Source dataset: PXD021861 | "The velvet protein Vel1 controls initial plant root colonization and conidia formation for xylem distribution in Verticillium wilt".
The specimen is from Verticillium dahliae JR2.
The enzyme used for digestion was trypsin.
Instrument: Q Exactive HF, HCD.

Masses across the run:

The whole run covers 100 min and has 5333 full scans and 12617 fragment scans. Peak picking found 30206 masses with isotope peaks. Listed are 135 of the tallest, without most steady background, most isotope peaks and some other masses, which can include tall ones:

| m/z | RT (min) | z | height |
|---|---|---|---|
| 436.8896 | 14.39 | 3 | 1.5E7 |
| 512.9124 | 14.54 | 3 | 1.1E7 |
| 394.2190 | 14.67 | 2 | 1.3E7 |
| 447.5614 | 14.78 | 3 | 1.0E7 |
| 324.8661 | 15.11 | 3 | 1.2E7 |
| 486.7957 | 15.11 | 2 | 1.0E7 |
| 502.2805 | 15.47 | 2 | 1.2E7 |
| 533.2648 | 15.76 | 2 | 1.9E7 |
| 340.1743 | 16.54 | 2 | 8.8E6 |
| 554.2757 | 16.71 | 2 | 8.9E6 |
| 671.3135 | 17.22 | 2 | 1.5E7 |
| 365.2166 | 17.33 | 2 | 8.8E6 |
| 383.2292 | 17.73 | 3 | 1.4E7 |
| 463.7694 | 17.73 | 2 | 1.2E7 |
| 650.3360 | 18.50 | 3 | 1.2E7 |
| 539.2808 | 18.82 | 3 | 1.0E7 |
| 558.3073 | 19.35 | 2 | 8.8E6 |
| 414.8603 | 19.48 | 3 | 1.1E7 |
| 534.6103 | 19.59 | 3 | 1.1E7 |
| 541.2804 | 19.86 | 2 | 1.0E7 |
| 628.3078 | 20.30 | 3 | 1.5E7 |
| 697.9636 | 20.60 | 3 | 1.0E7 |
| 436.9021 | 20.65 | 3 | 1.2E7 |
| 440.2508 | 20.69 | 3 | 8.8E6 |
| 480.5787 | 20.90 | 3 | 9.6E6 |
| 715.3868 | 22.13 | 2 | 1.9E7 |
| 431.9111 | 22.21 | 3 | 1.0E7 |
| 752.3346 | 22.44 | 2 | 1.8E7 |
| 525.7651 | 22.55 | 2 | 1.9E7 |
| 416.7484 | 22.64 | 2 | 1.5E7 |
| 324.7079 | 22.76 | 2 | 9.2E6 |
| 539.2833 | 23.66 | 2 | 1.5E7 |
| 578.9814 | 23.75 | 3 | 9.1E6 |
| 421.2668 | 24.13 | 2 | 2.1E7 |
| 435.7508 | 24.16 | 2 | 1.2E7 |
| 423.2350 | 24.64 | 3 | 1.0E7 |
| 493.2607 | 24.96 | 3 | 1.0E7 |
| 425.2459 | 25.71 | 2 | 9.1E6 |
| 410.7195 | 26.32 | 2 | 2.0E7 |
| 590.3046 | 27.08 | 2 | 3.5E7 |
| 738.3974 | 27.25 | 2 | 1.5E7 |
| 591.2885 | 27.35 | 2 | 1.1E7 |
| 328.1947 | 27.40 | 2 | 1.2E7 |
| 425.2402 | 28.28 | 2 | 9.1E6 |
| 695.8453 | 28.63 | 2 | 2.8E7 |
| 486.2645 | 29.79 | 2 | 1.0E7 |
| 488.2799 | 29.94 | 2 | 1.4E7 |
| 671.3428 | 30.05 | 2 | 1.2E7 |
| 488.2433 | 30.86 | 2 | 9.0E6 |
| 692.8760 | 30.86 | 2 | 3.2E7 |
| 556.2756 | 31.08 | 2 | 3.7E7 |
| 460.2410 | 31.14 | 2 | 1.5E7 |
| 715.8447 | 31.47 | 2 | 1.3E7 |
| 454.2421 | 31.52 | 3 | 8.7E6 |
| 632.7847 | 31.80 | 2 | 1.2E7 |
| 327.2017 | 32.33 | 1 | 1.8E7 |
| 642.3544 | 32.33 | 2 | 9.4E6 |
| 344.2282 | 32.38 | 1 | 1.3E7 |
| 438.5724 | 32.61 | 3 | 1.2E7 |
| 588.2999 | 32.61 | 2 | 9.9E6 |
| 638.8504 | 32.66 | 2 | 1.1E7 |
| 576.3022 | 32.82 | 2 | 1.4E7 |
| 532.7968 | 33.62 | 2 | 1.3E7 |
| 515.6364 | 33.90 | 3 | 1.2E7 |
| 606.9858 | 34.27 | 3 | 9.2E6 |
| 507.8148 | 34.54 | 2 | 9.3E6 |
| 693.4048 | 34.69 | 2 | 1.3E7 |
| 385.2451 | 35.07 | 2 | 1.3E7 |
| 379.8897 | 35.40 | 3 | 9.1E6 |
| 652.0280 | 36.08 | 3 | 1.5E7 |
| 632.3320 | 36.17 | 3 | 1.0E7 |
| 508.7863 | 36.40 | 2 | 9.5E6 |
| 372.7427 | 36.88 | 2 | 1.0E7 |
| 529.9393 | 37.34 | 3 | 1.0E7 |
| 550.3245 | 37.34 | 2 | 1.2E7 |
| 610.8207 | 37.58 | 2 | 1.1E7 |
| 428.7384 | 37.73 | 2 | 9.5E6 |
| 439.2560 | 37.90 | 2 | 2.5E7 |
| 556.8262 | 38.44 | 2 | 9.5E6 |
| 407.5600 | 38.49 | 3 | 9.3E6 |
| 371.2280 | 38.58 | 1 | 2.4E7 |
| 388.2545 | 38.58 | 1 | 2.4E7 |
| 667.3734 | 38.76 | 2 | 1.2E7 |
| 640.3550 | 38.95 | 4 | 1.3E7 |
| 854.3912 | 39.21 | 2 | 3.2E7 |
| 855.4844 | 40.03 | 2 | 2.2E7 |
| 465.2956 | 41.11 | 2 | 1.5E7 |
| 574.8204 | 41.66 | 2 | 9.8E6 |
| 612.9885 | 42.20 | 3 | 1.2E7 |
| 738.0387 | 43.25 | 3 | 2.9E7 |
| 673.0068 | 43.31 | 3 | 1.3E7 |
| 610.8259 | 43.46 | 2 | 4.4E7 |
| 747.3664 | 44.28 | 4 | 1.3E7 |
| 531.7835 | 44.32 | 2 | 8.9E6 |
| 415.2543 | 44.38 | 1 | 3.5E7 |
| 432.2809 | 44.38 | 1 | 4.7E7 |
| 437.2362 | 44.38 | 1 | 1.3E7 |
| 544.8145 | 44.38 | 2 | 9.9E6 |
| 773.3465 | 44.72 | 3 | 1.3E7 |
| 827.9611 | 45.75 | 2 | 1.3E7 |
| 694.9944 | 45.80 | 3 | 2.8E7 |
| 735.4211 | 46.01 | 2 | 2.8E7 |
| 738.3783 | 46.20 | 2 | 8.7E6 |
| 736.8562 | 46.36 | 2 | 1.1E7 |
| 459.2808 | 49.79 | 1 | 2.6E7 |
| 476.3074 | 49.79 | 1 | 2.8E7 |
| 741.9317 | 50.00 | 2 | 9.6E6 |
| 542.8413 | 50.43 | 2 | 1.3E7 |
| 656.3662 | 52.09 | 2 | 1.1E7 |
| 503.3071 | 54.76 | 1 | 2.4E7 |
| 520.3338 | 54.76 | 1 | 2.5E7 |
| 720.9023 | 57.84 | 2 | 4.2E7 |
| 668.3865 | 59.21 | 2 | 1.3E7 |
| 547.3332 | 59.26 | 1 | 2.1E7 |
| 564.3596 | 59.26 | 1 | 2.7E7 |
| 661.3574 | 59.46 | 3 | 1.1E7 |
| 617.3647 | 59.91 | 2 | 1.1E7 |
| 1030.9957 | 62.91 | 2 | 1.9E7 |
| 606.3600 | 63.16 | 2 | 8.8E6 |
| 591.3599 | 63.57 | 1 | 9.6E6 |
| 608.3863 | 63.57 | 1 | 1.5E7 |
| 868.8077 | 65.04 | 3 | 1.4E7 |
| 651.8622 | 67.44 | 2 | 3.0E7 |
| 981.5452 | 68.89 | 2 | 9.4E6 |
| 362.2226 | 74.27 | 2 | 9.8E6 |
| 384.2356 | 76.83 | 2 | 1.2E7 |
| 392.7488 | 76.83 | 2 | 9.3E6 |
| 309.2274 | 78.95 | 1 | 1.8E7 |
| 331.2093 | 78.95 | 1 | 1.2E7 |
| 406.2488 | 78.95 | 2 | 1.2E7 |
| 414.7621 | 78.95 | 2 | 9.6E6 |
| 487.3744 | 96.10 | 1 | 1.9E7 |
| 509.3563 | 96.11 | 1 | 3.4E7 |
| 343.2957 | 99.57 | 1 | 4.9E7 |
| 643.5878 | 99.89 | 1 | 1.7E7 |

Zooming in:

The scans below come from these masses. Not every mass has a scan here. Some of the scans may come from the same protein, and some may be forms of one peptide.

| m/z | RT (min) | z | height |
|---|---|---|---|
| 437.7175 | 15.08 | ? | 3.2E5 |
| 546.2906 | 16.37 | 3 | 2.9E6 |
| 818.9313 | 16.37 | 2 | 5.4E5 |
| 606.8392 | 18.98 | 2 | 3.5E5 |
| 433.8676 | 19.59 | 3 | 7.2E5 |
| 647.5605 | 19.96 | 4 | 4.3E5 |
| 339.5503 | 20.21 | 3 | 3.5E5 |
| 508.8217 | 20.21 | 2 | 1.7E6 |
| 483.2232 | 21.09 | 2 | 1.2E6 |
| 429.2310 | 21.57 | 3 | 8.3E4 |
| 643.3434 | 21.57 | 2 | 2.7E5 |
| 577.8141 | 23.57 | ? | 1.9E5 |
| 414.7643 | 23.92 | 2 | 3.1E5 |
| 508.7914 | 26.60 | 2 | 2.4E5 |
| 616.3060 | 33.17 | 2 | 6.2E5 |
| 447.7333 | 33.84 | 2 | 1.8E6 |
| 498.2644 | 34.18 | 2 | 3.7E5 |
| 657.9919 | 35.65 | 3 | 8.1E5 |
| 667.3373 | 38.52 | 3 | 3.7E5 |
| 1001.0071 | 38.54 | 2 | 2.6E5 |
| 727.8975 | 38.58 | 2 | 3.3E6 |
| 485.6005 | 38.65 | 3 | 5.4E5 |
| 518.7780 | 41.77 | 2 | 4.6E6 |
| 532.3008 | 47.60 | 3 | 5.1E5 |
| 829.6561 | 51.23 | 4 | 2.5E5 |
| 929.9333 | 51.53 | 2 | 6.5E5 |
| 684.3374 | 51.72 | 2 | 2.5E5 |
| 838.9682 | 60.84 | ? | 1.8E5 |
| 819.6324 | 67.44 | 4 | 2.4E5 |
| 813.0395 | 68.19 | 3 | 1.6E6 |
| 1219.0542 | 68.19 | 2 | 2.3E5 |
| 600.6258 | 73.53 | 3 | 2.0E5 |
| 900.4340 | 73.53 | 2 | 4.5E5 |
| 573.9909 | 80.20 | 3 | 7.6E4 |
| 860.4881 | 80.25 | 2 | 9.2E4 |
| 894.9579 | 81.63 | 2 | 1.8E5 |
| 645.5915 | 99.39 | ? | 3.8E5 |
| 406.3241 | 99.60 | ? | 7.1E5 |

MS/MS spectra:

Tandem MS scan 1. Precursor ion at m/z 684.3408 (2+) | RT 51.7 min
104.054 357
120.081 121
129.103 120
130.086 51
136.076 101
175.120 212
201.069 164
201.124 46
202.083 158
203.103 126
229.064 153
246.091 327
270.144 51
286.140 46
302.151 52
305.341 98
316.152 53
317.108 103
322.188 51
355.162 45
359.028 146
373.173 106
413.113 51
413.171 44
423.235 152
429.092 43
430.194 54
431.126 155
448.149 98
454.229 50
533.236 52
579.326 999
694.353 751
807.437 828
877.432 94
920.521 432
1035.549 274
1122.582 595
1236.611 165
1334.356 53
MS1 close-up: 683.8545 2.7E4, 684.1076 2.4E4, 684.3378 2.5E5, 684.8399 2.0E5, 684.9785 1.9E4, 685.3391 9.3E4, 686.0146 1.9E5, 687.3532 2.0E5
Assignments:
- y5, 579.326
- y7, 807.437
- y6, 694.353
- y10, 1122.582
- y8, 920.521
- immonium M, 104.054
- b2, 246.091
- y9, 1035.549
- y1, 175.120
- int NS, 202.083
- b4-NH3, 431.126
- b2-NH3, 229.064
- y3, 423.235
- immonium F, 120.081
- int DGVT, 373.173
- int NSD, 317.108
- b4, 448.149
- int NSDL, 430.194
- int SDL, 316.152
- y2, 322.188
- int LDG, 286.140
- int VT, 201.124
Rank 1: MNSDLLDGVTFR - 90%
From: Phosphoacetylglucosamine mutase (BJF96_g8476, A0AA45AIW7)

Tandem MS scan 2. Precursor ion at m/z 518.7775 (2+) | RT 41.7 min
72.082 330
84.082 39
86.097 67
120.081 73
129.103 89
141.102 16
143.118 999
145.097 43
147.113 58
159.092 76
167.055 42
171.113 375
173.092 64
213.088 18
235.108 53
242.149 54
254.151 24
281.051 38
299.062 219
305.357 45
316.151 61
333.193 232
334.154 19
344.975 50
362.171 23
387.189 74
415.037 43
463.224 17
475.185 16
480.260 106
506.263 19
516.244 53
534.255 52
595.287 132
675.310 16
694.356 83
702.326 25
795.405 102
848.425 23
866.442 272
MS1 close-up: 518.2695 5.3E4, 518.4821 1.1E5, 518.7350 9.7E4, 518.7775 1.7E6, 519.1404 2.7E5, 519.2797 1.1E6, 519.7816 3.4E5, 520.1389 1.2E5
Assignments:
- a2, 143.118
- b2, 171.113
- immonium V, 72.082
- y7, 866.442
- y2, 333.193
- y4, 595.287
- y3, 480.260
- y6, 795.405
- y1-H2O, 129.103
- y5, 694.356
- immonium W, 159.092
- int ATVD, 387.189
- immonium F, 120.081
- int AT, 173.092
- int TVD, 316.151
- y1, 147.113
- b3, 242.149
- int AT-CO, 145.097
- immonium K-NH3, 84.082
- int VDF, 362.171
- y7-H2O, 848.425
- int FW, 334.154
Rank 1: AVATVDFWK - 99%
From: Transketolase (BJF96_g2608, A0A2J8FS45)

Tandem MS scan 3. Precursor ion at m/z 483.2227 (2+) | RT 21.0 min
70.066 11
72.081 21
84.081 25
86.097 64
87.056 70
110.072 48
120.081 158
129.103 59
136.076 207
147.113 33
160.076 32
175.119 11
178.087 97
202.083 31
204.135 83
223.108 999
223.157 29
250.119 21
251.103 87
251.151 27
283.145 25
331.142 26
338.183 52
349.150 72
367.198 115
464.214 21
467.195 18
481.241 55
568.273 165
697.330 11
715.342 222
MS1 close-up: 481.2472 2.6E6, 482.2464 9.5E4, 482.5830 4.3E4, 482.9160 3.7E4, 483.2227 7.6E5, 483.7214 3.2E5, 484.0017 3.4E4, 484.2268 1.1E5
Assignments:
- a2, 223.108
- y6, 715.342
- immonium Y, 136.076
- y5, 568.273
- immonium F, 120.081
- y3, 367.198
- b2, 251.103
- y2, 204.135
- int FSN, 349.150
- immonium N, 87.056
- y1-H2O, 129.103
- y4, 481.241
- y1, 147.113
- int SN, 202.083
- int FSN-H2O, 331.142
- immonium K-NH3, 84.081
- y4-NH3, 464.214
- b4-H2O, 467.195
- y6-H2O, 697.330
Rank 1: SYFSNYGK - 99%
From: Cerevisin (BJF96_g5295, L7W2D0)

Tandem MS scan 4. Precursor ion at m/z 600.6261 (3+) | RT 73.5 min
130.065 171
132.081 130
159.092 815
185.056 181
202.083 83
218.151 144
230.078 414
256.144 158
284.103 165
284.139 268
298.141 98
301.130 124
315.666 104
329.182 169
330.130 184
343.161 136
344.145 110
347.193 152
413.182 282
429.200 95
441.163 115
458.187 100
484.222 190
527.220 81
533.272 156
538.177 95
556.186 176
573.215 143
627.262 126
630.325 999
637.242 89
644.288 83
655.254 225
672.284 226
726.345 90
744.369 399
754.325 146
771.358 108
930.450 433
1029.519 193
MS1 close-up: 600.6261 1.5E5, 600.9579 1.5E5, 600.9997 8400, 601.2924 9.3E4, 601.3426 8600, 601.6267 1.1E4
Assignments:
- y5, 630.325
- immonium W, 159.092
- y7, 930.450
- b2, 230.078
- y6, 744.369
- int PWE, 413.182
- int PW, 284.139
- b6, 672.284
- b6-NH3, 655.254
- y8, 1029.519
- int PWEA, 484.222
- int DDV, 330.130
- b5-NH3, 556.186
- y3-H2O, 329.182
- int PW-CO, 256.144
- y4, 533.272
- y3, 347.193
- b7-NH3, 754.325
- y2, 218.151
- b5, 573.215
- b3, 343.161
- int WN, 301.130
- b4-NH3, 441.163
- int LDD, 344.145
- b7, 771.358
- y5 2+, 315.666
- b4, 458.187
- int DDVV, 429.200
- a2, 202.083
- a6, 644.288
Rank 1: DNLDDVVVWNPWEAK - 99%
From: Glucose-6-phosphate 1-epimerase (BJF96_g875, A0A2J8CG82)

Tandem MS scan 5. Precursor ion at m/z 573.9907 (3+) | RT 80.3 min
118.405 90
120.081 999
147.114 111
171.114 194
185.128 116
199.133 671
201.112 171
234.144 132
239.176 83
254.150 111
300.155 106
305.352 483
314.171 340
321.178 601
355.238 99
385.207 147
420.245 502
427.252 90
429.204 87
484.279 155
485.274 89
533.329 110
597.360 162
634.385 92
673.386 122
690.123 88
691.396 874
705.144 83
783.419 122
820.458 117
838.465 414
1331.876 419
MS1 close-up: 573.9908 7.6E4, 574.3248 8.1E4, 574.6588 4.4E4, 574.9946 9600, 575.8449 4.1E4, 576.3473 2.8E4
Assignments:
- immonium F, 120.081
- y7, 691.396
- y3, 321.178
- y4, 420.245
- y8, 838.465
- int LAE, 314.171
- b2, 171.114
- b6, 597.360
- b5, 484.279
- int ALAE, 385.207
- y2, 234.144
- y7-H2O, 673.386
- b8, 783.419
- y8-H2O, 820.458
- int AL, 185.128
- y1, 147.114
- y5, 533.329
- int IAD, 300.155
- b4, 355.238
- y6, 634.385
- int LAEI, 427.252
Rank 1: VALAEIADVFGTLVSSK - 99%
From: Isochorismatase-like domain-containing protein (BJF96_g6706, A0A2J8BZ18)

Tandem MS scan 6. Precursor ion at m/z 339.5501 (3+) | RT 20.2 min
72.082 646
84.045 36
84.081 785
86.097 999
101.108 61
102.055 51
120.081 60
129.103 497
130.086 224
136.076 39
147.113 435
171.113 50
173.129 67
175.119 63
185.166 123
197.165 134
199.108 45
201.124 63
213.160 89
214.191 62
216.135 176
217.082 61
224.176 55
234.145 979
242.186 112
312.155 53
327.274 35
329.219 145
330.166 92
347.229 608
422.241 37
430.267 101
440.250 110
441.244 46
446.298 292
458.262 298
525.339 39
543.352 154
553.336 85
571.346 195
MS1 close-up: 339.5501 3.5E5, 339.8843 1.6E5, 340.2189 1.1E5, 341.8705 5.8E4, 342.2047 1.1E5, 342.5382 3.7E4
Assignments:
- immonium L/I, 86.097
- y2, 234.145
- immonium K-NH3, 84.081
- immonium V, 72.082
- y3, 347.229
- y1-H2O, 129.103
- y1, 147.113
- b4, 458.262
- y4, 446.298
- y1-NH3, 130.086
- b5, 571.346
- y2-H2O, 216.135
- a5, 543.352
- b3, 329.219
- int IV-CO, 185.166
- b2, 242.186
- b4-H2O, 440.250
- a4, 430.267
- int LSE, 330.166
- int IV, 213.160
- b5-H2O, 553.336
- int LS-CO, 173.129
- int LS, 201.124
- a2, 214.191
- int SE, 217.082
- a1, 101.108
- b2-H2O, 224.176
- int LSE-H2O, 312.155
- immonium E, 102.055
- immonium E-H2O, 84.045
Rank 1: KLSEIVLSK - 99%
From: Transketolase (BJF96_g2608, A0A2J8FS45)

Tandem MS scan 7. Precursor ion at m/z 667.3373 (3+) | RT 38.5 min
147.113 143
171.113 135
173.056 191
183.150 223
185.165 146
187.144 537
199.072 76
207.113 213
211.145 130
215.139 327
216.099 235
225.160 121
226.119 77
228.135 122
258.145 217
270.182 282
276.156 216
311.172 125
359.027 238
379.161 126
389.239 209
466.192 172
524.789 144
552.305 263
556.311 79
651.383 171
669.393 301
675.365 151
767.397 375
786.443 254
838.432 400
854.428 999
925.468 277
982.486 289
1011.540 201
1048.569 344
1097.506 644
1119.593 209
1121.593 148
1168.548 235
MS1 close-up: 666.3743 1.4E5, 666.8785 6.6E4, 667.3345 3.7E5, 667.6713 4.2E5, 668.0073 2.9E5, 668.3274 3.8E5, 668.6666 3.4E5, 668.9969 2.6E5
Assignments:
- y7, 854.428
- y10, 1097.506
- y6, 767.397
- b7, 669.393
- y9, 982.486
- b3, 270.182
- y8, 925.468
- y4, 552.305
- int TN, 216.099
- y11, 1168.548
- y2-H2O, 258.145
- y2, 276.156
- y3, 389.239
- int N(+0.98)G, 173.056
- int STNY, 466.192
- b7-H2O, 651.383
- y1, 147.113
- b2, 171.113
- int TNY, 379.161
- int VQ, 228.135
Rank 1: IGVVQTAYAN(+0.98)GASTNYIEK - 99%
From: Phosphoacetylglucosamine mutase (BJF96_g8476, A0AA45AIW7)

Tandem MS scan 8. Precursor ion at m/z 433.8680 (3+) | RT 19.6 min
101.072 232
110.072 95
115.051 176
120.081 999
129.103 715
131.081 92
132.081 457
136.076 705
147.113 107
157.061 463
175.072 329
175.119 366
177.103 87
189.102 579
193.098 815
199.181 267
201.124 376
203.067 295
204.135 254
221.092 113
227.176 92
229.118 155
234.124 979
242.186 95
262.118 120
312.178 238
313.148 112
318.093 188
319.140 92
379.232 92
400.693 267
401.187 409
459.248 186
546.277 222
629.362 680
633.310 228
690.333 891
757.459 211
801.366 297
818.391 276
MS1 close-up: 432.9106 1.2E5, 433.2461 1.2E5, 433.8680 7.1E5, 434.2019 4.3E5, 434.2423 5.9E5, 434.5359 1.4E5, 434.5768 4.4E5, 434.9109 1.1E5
Assignments:
- immonium F, 120.081
- a2, 234.124
- y6, 690.333
- int GY-CO, 193.098
- immonium Y, 136.076
- int SS-H2O, 157.061
- y7-NH3 2+, 401.187
- y1, 175.119
- int SS, 175.072
- y7-NH3, 801.366
- y7, 818.391
- y7-H2O 2+, 400.693
- y2, 312.178
- immonium Q, 101.072
- y5, 633.310
- y4, 546.277
- y3, 459.248
- b1, 115.051
- b2, 262.118
- int GY, 221.092
- immonium H, 110.072
- b3, 319.140
Rank 1: (+57.02)-GFGYQGSSFHR - 80%; something unlisted - 20%
From: Peptidyl-prolyl cis-trans isomerase (BJF96_g9547, A0A2J8BQY5), if the peptide is right

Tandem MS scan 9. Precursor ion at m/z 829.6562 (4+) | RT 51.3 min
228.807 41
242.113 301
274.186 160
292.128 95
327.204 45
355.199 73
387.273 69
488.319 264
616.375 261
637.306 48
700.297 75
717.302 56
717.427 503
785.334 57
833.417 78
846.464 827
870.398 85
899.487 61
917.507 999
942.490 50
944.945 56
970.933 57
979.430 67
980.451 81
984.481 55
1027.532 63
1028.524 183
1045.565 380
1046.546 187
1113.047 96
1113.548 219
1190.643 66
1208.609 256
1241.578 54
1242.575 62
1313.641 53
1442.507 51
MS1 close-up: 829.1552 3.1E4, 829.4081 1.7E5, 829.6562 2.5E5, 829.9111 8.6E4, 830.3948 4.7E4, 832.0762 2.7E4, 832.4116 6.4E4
Assignments: none made
Rank 1: no reliable match

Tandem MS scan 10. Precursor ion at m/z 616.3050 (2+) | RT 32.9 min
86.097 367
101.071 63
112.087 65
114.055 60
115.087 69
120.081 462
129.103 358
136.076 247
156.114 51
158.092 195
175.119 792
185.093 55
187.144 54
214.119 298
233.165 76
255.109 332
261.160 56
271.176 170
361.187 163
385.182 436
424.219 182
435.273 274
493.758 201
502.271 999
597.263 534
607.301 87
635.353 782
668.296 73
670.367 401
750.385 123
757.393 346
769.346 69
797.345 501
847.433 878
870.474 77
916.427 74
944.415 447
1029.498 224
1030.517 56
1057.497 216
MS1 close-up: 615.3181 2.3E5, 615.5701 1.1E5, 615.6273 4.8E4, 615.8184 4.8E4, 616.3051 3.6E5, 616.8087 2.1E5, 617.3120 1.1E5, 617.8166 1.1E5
Assignments:
- y8 2+, 502.271
- y7, 847.433
- y1, 175.119
- y5, 635.353
- b5, 597.263
- b7, 797.345
- immonium F, 120.081
- b8, 944.415
- b3, 385.182
- immonium L/I, 86.097
- y3, 435.273
- a9, 1029.498
- b9, 1057.497
- y8-NH3 2+, 493.758
- y1-NH3, 158.092
- y7 2+, 424.219
- y2-NH3, 271.176
- y6, 750.385
- parent-H2O 2+, 607.301
- int FL-CO, 233.165
- b6, 668.296
- a7, 769.346
- immonium R-NH3, 112.087
- b1, 114.055
- int FL, 261.160
Rank 1: (+42.01)-ADRPDAEFLR - 90%
From: CMP/dCMP-type deaminase domain-containing protein (BJF96_g6986, A0A2J8FAU8)

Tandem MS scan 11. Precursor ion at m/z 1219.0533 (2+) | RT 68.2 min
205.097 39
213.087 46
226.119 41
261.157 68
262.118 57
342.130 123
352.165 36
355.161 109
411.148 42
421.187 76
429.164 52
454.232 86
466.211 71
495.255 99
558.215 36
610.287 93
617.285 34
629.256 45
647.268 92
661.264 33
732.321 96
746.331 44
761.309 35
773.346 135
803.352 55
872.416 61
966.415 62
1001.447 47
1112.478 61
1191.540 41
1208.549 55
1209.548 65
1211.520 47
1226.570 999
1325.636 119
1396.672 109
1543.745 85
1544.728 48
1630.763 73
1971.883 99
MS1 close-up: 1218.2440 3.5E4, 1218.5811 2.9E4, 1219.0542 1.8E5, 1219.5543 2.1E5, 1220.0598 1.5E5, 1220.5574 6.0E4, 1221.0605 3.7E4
Assignments:
- y10, 1226.570
- y6, 773.346
- int PDE, 342.130
- y11, 1325.636
- int PQE, 355.161
- y12, 1396.672
- y17, 1971.883
- y4, 495.255
- int PQEVYD, 732.321
- y5, 610.287
- int PDESFA, 647.268
- int VPQE, 454.232
- y13, 1543.745
- y14, 1630.763
- b4, 466.211
- y2, 261.157
- y10-NH3, 1209.548
- b10, 1112.478
- y7, 872.416
- int FN, 262.118
- y10-H2O, 1208.549
- int PDES, 429.164
- b11, 1211.520
- y8, 1001.447
- int PD, 213.087
- int PQ, 226.119
- b2, 205.097
- b3, 352.165
- b6-NH3, 661.264
Rank 1: FGFNPDESFAVPQEVYDAYNK - 99%
From: Transketolase (BJF96_g2608, A0A2J8FS45)

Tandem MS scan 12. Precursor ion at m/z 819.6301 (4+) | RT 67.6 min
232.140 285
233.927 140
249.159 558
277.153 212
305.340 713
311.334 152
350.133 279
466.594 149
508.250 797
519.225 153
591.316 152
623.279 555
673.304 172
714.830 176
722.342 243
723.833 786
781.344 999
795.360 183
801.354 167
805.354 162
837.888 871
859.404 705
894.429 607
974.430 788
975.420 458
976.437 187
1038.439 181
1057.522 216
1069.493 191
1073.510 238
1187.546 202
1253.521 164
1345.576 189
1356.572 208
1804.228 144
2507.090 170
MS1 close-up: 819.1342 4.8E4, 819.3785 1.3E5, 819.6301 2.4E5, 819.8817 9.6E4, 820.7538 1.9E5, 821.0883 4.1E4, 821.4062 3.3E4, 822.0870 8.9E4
Assignments:
- y14 2+, 781.344
- y15 2+, 837.888
- y4, 508.250
- y8, 974.430
- y13 2+, 723.833
- y7, 859.404
- y16 2+, 894.429
- a2, 249.159
- y5, 623.279
- y2, 232.140
- int DAY, 350.133
- y6, 722.342
- y9, 1073.510
- b2, 277.153
- y10, 1187.546
- b7, 795.360
- b10, 1038.439
- y13-H2O 2+, 714.830
- y12 2+, 673.304
Rank 1: YLFADNAGEGVDAYIIDTGTNVDHVDFEGR with an M+2 precursor - 85%; YLFADN(+0.98)AGEGVDAYIIDTGTNVDHVDFEGR with an M+1 precursor - 10%
From: Cerevisin (BJF96_g5295, L7W2D0)

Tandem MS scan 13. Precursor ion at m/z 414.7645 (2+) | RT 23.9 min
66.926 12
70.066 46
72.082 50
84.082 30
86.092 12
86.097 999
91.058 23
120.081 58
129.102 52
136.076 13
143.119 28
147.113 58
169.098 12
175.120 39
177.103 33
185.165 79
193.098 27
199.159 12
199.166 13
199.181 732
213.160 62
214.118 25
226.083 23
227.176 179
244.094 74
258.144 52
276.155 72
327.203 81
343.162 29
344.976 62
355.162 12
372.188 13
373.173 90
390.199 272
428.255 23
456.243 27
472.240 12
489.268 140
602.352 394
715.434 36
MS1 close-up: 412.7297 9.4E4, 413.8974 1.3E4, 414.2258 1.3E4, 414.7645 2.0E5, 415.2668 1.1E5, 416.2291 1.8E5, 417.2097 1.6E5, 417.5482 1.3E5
Assignments:
- immonium L/I, 86.097
- a2, 199.181
- y5, 602.352
- y3, 390.199
- b2, 227.176
- y4, 489.268
- y3-NH3, 373.173
- int LVN, 327.203
- int LV-CO, 185.165
- int NE, 244.094
- y2, 276.155
- int LV, 213.160
- y1, 147.113
- y1-H2O, 129.102
- y2-H2O, 258.144
- immonium V, 72.082
- y6, 715.434
- immonium K-NH3, 84.082
- int VNE, 343.162
- int LVNE, 456.243
- int VN, 214.118
- int NE-H2O, 226.083
- y3-H2O, 372.188
- y4-NH3, 472.240
Rank 1: LILVNEK - 99%
From: ATP-dependent 6-phosphofructokinase (BJF96_g7859, A0A2J8BVE9)

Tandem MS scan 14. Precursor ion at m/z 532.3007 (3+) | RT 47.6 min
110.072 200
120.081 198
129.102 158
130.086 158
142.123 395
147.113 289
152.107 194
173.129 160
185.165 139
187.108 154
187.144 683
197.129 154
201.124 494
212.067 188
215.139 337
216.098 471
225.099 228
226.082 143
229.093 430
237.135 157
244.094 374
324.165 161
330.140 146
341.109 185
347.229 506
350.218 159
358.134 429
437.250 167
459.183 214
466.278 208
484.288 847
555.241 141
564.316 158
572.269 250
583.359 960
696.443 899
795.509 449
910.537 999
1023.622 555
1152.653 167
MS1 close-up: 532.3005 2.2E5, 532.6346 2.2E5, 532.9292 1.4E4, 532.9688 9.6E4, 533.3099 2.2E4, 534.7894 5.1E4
Assignments:
- y8, 910.537
- y5, 583.359
- y6, 696.443
- y4, 484.288
- a2, 187.144
- y9, 1023.622
- y3, 347.229
- int SL, 201.124
- int TN, 216.098
- y7, 795.509
- int NN, 229.093
- int NNE, 358.134
- int NE, 244.094
- b2, 215.139
- y1, 147.113
- b5, 572.269
- int HS, 225.099
- int TNNE, 459.183
- y4-H2O, 466.278
- immonium H, 110.072
- int IVHS, 437.250
- int VHS, 324.165
- int SL-CO, 173.129
- int IVH, 350.218
- y1-H2O, 129.102
- y1-NH3, 130.086
- int VH, 237.135
- b2-H2O, 197.129
- int TNN, 330.140
- int NE-H2O, 226.082
- b5-NH3, 555.241
Rank 1: LTNNEIDVIVHSLK - 99%
From: Porphobilinogen deaminase (BJF96_g6748, A0A2J8BZ59)

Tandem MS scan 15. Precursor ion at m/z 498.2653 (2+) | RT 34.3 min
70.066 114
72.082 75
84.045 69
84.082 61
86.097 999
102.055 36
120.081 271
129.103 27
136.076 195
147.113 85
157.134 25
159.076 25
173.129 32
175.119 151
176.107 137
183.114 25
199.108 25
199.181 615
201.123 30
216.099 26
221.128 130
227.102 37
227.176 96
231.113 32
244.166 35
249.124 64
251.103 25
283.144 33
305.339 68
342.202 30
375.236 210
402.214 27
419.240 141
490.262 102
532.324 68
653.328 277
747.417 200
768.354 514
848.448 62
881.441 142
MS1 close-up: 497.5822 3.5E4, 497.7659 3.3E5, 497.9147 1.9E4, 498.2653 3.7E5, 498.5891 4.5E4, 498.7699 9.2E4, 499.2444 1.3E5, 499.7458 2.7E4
Assignments:
- immonium L/I, 86.097
- a2, 199.181
- y6, 768.354
- y5, 653.328
- y3, 375.236
- immonium Y, 136.076
- y1, 175.119
- y7, 881.441
- y4, 490.262
- b2, 227.176
- int SL-CO, 173.129
- b3, 342.202
- int SL, 201.123
- int SL-H2O, 183.114
Rank 1: LLDYDSLR with an M+1 precursor - 90%; FTSQLPFR - 5%

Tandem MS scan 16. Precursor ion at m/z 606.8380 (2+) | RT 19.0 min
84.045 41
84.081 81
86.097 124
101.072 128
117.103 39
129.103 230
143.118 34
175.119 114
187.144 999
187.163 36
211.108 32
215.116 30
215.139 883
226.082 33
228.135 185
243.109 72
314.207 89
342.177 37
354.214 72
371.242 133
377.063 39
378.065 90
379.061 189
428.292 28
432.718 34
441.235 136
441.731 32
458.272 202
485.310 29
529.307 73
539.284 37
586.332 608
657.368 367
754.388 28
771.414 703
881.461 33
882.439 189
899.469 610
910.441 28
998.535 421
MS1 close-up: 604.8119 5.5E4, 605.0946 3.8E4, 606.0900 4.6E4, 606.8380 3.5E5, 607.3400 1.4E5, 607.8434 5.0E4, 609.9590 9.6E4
Assignments:
- a2, 187.144
- b2, 215.139
- y8, 771.414
- y9, 899.469
- y6, 586.332
- y10, 998.535
- y7, 657.368
- y4, 458.272
- y9-NH3, 882.439
- int VQ, 228.135
- y9-H2O 2+, 441.235
- y3, 371.242
- immonium Q, 101.072
- immonium L/I, 86.097
- y1, 175.119
- b3, 314.207
- y5, 529.307
- int QN, 243.109
- y3-NH3, 354.214
- immonium Q-NH3, 84.045
- int VQN, 342.177
- b5-NH3, 539.284
- y9-H2O, 881.461
- int QN-CO, 215.116
- y8-NH3, 754.388
Rank 1: TLVQNAGASPVR - 99%
From: T-complex protein 1 subunit gamma (BJF96_g6228, A0A2J8FCX8)

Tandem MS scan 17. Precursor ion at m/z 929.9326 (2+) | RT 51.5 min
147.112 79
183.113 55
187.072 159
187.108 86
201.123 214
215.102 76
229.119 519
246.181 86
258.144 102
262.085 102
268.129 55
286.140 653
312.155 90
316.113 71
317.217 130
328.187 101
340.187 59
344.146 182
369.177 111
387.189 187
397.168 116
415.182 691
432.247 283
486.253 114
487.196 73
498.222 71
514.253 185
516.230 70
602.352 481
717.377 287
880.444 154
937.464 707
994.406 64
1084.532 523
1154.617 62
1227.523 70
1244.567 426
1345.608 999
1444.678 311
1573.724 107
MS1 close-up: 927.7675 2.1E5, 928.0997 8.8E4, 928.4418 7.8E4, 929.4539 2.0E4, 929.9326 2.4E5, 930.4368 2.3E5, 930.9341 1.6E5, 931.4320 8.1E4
Assignments:
- y12, 1345.608
- y9, 937.464
- b4, 415.182
- b3, 286.140
- y10, 1084.532
- int VE, 229.119
- y6, 602.352
- y11, 1244.567
- y13, 1444.678
- y7, 717.377
- y4, 432.247
- int VT, 201.123
- a4, 387.189
- b5, 514.253
- int DVE, 344.146
- b2, 187.072
- y8, 880.444
- y3, 317.217
- b4-H2O, 397.168
- a5, 486.253
- y14, 1573.724
- int TC(+57.02), 262.085
- a3, 258.144
- int VEV, 328.187
- int DV-CO, 187.108
- y2, 246.181
- y1, 147.112
- int DV, 215.102
- y11-NH3, 1227.523
- int VT-H2O, 183.113
- b3-H2O, 268.129
Rank 1: ADVEVTC(+57.02)FGYDGIDAVK - 99%
From: Eukaryotic translation initiation factor 2 subunit alpha (BJF96_g7903, A0A2J8BVP1)

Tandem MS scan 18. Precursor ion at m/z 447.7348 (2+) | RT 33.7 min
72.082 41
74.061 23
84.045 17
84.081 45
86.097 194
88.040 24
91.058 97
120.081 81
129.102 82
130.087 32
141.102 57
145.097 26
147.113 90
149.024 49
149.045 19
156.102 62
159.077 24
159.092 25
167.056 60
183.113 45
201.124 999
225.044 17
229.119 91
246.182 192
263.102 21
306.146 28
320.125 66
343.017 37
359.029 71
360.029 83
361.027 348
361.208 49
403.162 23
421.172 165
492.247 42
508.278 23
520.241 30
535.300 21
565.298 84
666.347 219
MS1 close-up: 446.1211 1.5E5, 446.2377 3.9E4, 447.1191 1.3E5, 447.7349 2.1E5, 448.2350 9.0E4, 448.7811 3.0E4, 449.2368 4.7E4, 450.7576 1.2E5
Assignments:
- a2, 201.124
- y6, 666.347
- immonium L/I, 86.097
- y2, 246.182
- int TGFD, 421.172
- b2, 229.119
- y1, 147.113
- y5, 565.298
- y1-H2O, 129.102
- immonium F, 120.081
- int GFD, 320.125
- y3, 361.208
- immonium K-NH3, 84.081
- immonium V, 72.082
- y1-NH3, 130.087
- int TGF, 306.146
- a1, 88.040
- int TG, 159.077
- y4, 508.278
- immonium T, 74.061
- int FD, 263.102
Rank 1: DITGFDVK - 99%
From: Phosphoacetylglucosamine mutase (BJF96_g8476, A0AA45AIW7)

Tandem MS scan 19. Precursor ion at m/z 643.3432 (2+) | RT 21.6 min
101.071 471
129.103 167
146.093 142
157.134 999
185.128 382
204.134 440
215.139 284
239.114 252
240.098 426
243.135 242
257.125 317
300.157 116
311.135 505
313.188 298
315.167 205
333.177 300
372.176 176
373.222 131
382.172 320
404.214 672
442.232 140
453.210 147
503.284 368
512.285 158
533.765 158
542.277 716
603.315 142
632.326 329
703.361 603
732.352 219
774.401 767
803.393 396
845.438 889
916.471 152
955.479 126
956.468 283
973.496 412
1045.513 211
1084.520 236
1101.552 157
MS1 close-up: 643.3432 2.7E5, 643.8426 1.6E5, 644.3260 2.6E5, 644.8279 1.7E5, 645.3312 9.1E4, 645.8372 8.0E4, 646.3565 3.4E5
Assignments:
- a2, 157.134
- y9, 845.438
- y8, 774.401
- y11-H2O 2+, 542.277
- y4, 404.214
- y7, 703.361
- immonium Q, 101.071
- y2, 204.134
- y10, 973.496
- b2, 185.128
- y5, 503.284
- y6, 632.326
- int QQ, 257.125
- y3, 333.177
- b3, 313.188
- y10-NH3, 956.468
- y11-NH3, 1084.520
- y3-H2O, 315.167
- y1-H2O, 129.103
- b5, 512.285
- y11, 1101.552
- y10-H2O, 955.479
- int AEV, 300.157
Rank 1: AIQQAAAEVAEGK - 99%
From: fumarate hydratase (BJF96_g5367, A0A2J8D115)
Apparently also in the isolation window: LEELAETEPTR/2 at m/z 644.33, with b2 243.135, b3 372.176, y3 373.222, y5 603.315, y6 732.352, y7 803.393, y8 916.471, y9 1045.513

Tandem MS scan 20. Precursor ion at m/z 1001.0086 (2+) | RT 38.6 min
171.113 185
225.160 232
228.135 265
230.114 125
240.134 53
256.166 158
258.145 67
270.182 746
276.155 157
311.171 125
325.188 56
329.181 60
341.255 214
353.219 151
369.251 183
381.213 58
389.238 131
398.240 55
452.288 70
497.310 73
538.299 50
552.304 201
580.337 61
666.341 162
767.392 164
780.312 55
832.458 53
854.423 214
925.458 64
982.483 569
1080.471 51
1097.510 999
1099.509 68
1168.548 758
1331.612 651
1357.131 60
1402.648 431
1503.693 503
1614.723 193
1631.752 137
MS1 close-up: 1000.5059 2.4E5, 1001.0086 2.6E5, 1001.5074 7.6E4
Assignments:
- y10, 1097.510
- y11, 1168.548
- b3, 270.182
- y12, 1331.612
- y9, 982.483
- y14, 1503.693
- y13, 1402.648
- int VQ, 228.135
- a4, 341.255
- y7, 854.423
- y4, 552.304
- y15-NH3, 1614.723
- b2, 171.113
- b4, 369.251
- y6, 767.392
- y5, 666.341
- int GVV, 256.166
- y2, 276.155
- y15, 1631.752
- y3, 389.238
- int VQT-H2O, 311.171
- int QT, 230.114
- b5, 497.310
- y2-H2O, 258.145
- y8, 925.458
- int VQT, 329.181
- b8, 832.458
Rank 1: IGVVQTAYAN(+0.98)GASTNYIEK with an M+1 precursor - 90%
From: Phosphoacetylglucosamine mutase (BJF96_g8476, A0AA45AIW7)

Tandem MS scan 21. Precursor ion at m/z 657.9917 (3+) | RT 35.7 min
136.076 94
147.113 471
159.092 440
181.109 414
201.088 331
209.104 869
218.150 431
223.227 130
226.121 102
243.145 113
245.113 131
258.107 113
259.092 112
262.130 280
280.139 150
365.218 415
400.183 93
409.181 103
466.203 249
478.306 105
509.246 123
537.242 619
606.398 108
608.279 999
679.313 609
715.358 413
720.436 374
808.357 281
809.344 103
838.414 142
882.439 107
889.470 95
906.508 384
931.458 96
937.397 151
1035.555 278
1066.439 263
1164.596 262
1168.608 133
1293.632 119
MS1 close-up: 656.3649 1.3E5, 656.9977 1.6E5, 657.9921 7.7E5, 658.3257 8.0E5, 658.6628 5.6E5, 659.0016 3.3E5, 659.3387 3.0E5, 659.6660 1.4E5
Assignments:
- b7, 608.279
- b2, 209.104
- b6, 537.242
- b8, 679.313
- y1, 147.113
- immonium W, 159.092
- y2, 218.150
- y3, 365.218
- a2, 181.109
- y7, 906.508
- y6, 720.436
- int AE, 201.088
- b9, 808.357
- b3-H2O, 262.130
- y8, 1035.555
- b11, 1066.439
- y9, 1164.596
- b5, 466.203
- b10, 937.397
- b3, 280.139
- y15-NH3 2+, 838.414
- a6, 509.246
- y10, 1293.632
- int AEG, 258.107
- int NK, 243.145
- int EE, 259.092
- y5, 606.398
- y16 2+, 882.439
- y4, 478.306
- b4, 409.181
Rank 1: HAAEGAAAEEEWNKLFAK - 99%
From: Transketolase (BJF96_g2608, A0A2J8FS45)

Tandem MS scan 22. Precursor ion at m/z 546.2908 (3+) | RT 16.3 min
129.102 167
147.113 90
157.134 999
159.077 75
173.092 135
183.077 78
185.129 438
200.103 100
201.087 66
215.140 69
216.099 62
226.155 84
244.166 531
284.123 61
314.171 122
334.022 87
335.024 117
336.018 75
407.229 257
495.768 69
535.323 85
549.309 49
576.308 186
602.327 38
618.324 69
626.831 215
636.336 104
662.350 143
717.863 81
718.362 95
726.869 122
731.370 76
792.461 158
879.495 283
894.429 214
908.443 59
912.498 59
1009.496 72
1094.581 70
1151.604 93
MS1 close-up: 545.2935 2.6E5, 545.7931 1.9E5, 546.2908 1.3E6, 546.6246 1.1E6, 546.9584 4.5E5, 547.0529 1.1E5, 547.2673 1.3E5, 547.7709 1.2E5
Assignments:
- a2, 157.134
- y2, 244.166
- b2, 185.129
- y8, 879.495
- y3, 407.229
- y12 2+, 626.831
- y11 2+, 576.308
- y1-H2O, 129.102
- y7, 792.461
- y13 2+, 662.350
- int AT, 173.092
- b3, 314.171
- y14 2+, 726.869
- y14-NH3 2+, 718.362
- y11, 1151.604
- y1, 147.113
- y4, 535.323
- y2-H2O, 226.155
- y14-H2O 2+, 717.863
- int EA-H2O, 183.077
- int TG, 159.077
- y10, 1094.581
- y9-NH3 2+, 495.768
- y12-NH3 2+, 618.324
- int EA, 201.087
- int SQ, 216.099
Rank 1: ALEATGSQSGTVKYPK - 99%
From: Peptidyl-prolyl cis-trans isomerase (BJF96_g9547, A0A2J8BQY5)

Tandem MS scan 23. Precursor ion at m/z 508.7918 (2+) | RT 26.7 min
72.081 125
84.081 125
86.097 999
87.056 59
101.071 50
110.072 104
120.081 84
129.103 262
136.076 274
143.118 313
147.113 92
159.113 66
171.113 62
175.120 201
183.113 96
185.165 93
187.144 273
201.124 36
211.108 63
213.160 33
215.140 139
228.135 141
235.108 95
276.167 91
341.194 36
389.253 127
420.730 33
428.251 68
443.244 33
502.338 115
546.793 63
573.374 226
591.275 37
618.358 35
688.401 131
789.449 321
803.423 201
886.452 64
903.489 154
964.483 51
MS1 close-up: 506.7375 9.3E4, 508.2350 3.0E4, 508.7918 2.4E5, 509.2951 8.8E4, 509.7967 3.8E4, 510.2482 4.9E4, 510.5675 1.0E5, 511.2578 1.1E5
Assignments:
- immonium L/I, 86.097
- y7, 789.449
- int IT-CO, 187.144
- y5, 573.374
- y1, 175.120
- y8, 903.489
- b2, 228.135
- int IT, 215.140
- y6, 688.401
- y3, 389.253
- y4, 502.338
- y2, 276.167
- b2-NH3, 211.108
- immonium N, 87.056
- y8-H2O 2+, 443.244
Rank 1: INTDALITR - 99%
From: AAA+ ATPase domain-containing protein (BJF96_g517, A0AA45AR17)

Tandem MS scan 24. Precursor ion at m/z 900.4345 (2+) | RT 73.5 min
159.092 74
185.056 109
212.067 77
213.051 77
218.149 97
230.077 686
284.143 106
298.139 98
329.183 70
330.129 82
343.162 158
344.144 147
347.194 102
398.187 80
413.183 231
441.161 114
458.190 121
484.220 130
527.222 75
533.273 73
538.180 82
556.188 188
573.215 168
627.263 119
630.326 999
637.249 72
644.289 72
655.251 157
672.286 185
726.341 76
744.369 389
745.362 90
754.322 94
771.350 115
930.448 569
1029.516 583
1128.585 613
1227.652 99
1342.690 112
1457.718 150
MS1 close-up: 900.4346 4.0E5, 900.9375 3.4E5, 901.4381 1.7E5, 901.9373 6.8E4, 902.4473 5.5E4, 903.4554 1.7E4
The same neutral mass as scan 4, in a different charge state and at about the same time. Recurring here: that scan's b7, y2, y3, y4, y5, y6, y7 and y8.
Assignments:
- y5, 630.326
- b2, 230.077
- y9, 1128.585
- y8, 1029.516
- y7, 930.448
- y6, 744.369
- int PWE, 413.183
- b5-NH3, 556.188
- b6, 672.286
- b5, 573.215
- b3, 343.162
- b6-NH3, 655.251
- y12, 1457.718
- int LDD, 344.144
- int PWEA, 484.220
- b4, 458.190
- b7, 771.350
- b4-NH3, 441.161
- y11, 1342.690
- int PW, 284.143
- y3, 347.194
- y10, 1227.652
- y2, 218.149
- b7-NH3, 754.322
- int DDV, 330.129
- b2-NH3, 213.051
- b2-H2O, 212.067
- int NPWE, 527.222
- immonium W, 159.092
- y4, 533.273
- a6, 644.289
- y3-H2O, 329.183
Rank 1: DNLDDVVVWNPWEAK - 99%
From: Glucose-6-phosphate 1-epimerase (BJF96_g875, A0A2J8CG82)

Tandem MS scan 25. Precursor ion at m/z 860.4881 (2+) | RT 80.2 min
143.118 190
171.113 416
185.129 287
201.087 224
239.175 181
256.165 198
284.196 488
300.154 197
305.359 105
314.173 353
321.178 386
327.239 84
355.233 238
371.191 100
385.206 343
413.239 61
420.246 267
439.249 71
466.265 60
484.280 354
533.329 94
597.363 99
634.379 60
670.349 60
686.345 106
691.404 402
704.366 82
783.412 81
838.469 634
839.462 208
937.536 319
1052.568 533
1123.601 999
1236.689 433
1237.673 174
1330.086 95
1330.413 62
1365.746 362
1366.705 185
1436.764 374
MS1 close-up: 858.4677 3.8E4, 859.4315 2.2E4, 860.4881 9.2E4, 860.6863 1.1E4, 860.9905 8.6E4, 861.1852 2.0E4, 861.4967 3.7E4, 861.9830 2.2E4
Same neutral mass as scan 5, at another charge and at about the same time. Shared peaks include that scan's b5, b6, y3, y4, y5, y6, y7 and y8.
Assignments:
- y11, 1123.601
- y8, 838.469
- y10, 1052.568
- b3, 284.196
- y12, 1236.689
- b2, 171.113
- y7, 691.404
- y3, 321.178
- y14, 1436.764
- y13, 1365.746
- b5, 484.280
- int LAE, 314.173
- y9, 937.536
- int AL, 185.129
- y4, 420.246
- b4, 355.233
- int AE, 201.087
- int ALA, 256.165
- int IAD, 300.154
- a2, 143.118
- b6, 597.363
- y5, 533.329
- a4, 327.239
- b5-H2O, 466.265
- y6, 634.379
Rank 1: VALAEIADVFGTLVSSK - 90%
From: Isochorismatase-like domain-containing protein (BJF96_g6706, A0A2J8BZ18)

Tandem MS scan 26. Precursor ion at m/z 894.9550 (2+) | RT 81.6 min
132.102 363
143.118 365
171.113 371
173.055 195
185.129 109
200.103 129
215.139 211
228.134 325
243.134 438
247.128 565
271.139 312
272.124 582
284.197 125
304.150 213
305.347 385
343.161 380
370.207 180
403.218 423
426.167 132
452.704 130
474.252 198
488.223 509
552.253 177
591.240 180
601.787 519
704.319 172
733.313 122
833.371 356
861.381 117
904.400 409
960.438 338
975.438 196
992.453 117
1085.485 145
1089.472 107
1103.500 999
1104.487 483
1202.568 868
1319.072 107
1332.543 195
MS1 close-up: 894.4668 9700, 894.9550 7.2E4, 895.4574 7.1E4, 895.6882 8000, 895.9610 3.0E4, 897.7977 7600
Assignments:
- b11, 1103.500
- b12, 1202.568
- int EAA, 272.124
- y2, 247.128
- b2, 243.134
- y4, 403.218
- b9, 904.400
- int AVGD, 343.161
- int AV, 171.113
- int AV-CO, 143.118
- y1, 132.102
- b8, 833.371
- int QV, 228.134
- int AAQ, 271.139
- y3, 304.150
- a2, 215.139
- y5, 474.252
- b10, 975.438
- int GD, 173.055
- int AAQV, 370.207
- b7, 704.319
- b11-H2O, 1085.485
- int AQ, 200.103
- int VIA, 284.197
- int IA, 185.129
Rank 1: LEAGDAFEAAQVIAVGDL - 99%
From: Glucose-6-phosphate 1-epimerase (BJF96_g875, A0A2J8CG82)

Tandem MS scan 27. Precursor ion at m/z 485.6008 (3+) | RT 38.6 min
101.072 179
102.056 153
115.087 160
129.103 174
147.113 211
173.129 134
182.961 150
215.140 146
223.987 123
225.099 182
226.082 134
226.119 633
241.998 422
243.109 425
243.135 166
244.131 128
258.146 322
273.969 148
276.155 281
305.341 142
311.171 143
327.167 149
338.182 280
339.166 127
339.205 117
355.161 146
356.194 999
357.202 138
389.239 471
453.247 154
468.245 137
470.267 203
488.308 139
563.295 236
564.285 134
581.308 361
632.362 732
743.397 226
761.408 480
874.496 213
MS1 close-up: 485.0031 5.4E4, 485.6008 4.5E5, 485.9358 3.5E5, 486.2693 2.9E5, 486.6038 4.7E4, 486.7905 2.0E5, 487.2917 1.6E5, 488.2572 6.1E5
Assignments:
- b3, 356.194
- y6, 632.362
- int PQ, 226.119
- y7, 761.408
- y3, 389.239
- b2, 243.109
- b5, 581.308
- y2-H2O, 258.146
- y2, 276.155
- b3-H2O, 338.182
- b5-H2O, 563.295
- y7-H2O, 743.397
- y8, 874.496
- y1, 147.113
- b2-H2O, 225.099
- a1, 101.072
- y1-H2O, 129.103
- int LE, 243.135
- b4, 453.247
- immonium E, 102.056
- int LE-CO, 215.140
- y4, 488.308
- int PQLE, 468.245
- b5-NH3, 564.285
- b2-NH3, 226.082
- int GSV, 244.131
- b3-NH3, 339.166
- int LPQ, 339.205
Rank 1: QNLPQLEGSVLEK - 99%
From: Transketolase (BJF96_g2608, A0A2J8FS45)

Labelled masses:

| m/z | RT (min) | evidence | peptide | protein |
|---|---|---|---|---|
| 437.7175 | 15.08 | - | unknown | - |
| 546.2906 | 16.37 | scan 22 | ALEATGSQSGTVKYPK | Peptidyl-prolyl cis-trans isomerase (A0A2J8BQY5) |
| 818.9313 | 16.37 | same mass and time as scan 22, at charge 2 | ALEATGSQSGTVKYPK | Peptidyl-prolyl cis-trans isomerase (A0A2J8BQY5) |
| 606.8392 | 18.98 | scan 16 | TLVQNAGASPVR | T-complex protein 1 subunit gamma (A0A2J8FCX8) |
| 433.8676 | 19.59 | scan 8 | (+57.02)-GFGYQGSSFHR (uncertain) | Peptidyl-prolyl cis-trans isomerase (A0A2J8BQY5), if the peptide is right |
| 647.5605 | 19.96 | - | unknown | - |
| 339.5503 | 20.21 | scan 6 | KLSEIVLSK | Transketolase (A0A2J8FS45) |
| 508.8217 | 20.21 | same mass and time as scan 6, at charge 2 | KLSEIVLSK | Transketolase (A0A2J8FS45) |
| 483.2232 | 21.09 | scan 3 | SYFSNYGK | Cerevisin (L7W2D0) |
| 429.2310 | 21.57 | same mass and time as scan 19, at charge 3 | AIQQAAAEVAEGK | fumarate hydratase (A0A2J8D115) |
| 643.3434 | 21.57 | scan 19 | AIQQAAAEVAEGK | fumarate hydratase (A0A2J8D115) |
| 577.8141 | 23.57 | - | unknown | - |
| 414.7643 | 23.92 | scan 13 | LILVNEK | ATP-dependent 6-phosphofructokinase (A0A2J8BVE9) |
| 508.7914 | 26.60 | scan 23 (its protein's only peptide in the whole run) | INTDALITR | AAA+ ATPase domain-containing protein (A0AA45AR17) (rests on one peptide) |
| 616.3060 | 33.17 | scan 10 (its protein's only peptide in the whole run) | (+42.01)-ADRPDAEFLR | CMP/dCMP-type deaminase domain-containing protein (A0A2J8FAU8) (rests on one peptide) |
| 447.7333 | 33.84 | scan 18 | DITGFDVK | Phosphoacetylglucosamine mutase (A0AA45AIW7) |
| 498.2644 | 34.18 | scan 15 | LLDYDSLR with an M+1 precursor | - |
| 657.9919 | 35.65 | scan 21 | HAAEGAAAEEEWNKLFAK | Transketolase (A0A2J8FS45) |
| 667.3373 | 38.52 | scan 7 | IGVVQTAYAN(+0.98)GASTNYIEK | Phosphoacetylglucosamine mutase (A0AA45AIW7) |
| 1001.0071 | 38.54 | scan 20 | IGVVQTAYAN(+0.98)GASTNYIEK with an M+1 precursor | Phosphoacetylglucosamine mutase (A0AA45AIW7) |
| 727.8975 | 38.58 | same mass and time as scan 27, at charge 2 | QNLPQLEGSVLEK | Transketolase (A0A2J8FS45) |
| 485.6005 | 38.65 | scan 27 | QNLPQLEGSVLEK | Transketolase (A0A2J8FS45) |
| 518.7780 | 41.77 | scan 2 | AVATVDFWK | Transketolase (A0A2J8FS45) |
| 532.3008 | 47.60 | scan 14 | LTNNEIDVIVHSLK | Porphobilinogen deaminase (A0A2J8BZ59) |
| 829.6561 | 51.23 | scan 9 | unknown | - |
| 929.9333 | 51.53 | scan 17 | ADVEVTC(+57.02)FGYDGIDAVK | Eukaryotic translation initiation factor 2 subunit alpha (A0A2J8BVP1) |
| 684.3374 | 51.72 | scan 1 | MNSDLLDGVTFR | Phosphoacetylglucosamine mutase (A0AA45AIW7) |
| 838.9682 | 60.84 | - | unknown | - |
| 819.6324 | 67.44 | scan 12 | YLFADNAGEGVDAYIIDTGTNVDHVDFEGR with an M+2 precursor | Cerevisin (L7W2D0) |
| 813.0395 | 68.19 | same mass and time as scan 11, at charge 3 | FGFNPDESFAVPQEVYDAYNK | Transketolase (A0A2J8FS45) |
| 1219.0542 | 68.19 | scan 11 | FGFNPDESFAVPQEVYDAYNK | Transketolase (A0A2J8FS45) |
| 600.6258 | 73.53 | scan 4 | DNLDDVVVWNPWEAK | Glucose-6-phosphate 1-epimerase (A0A2J8CG82) |
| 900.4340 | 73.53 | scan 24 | DNLDDVVVWNPWEAK | Glucose-6-phosphate 1-epimerase (A0A2J8CG82) |
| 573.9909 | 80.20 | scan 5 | VALAEIADVFGTLVSSK | Isochorismatase-like domain-containing protein (A0A2J8BZ18) |
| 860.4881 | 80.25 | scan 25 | VALAEIADVFGTLVSSK | Isochorismatase-like domain-containing protein (A0A2J8BZ18) |
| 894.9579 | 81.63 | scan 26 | LEAGDAFEAAQVIAVGDL | Glucose-6-phosphate 1-epimerase (A0A2J8CG82) |
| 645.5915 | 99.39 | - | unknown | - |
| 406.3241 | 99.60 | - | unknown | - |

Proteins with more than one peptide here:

- Scans 1, 7, 18 and 20: 3 peptides of Phosphoacetylglucosamine mutase (BJF96_g8476, A0AA45AIW7). These scans cover residues 29-40, 230-237 and 327-345 of its 536 residues.
- Scans 2, 6, 11, 21 and 27: 5 peptides of Transketolase (BJF96_g2608, A0A2J8FS45). These scans cover residues 280-318, 360-368, 528-540 and 660-668 of its 685 residues.
- Scans 3 and 12: 2 peptides of Cerevisin (BJF96_g5295, L7W2D0). These scans cover residues 179-208 and 357-364 of its 526 residues.
- Scans 4, 24 and 26: 2 peptides of Glucose-6-phosphate 1-epimerase (BJF96_g875, A0A2J8CG82). These scans cover residues 258-272 and 302-319 of its 319 residues.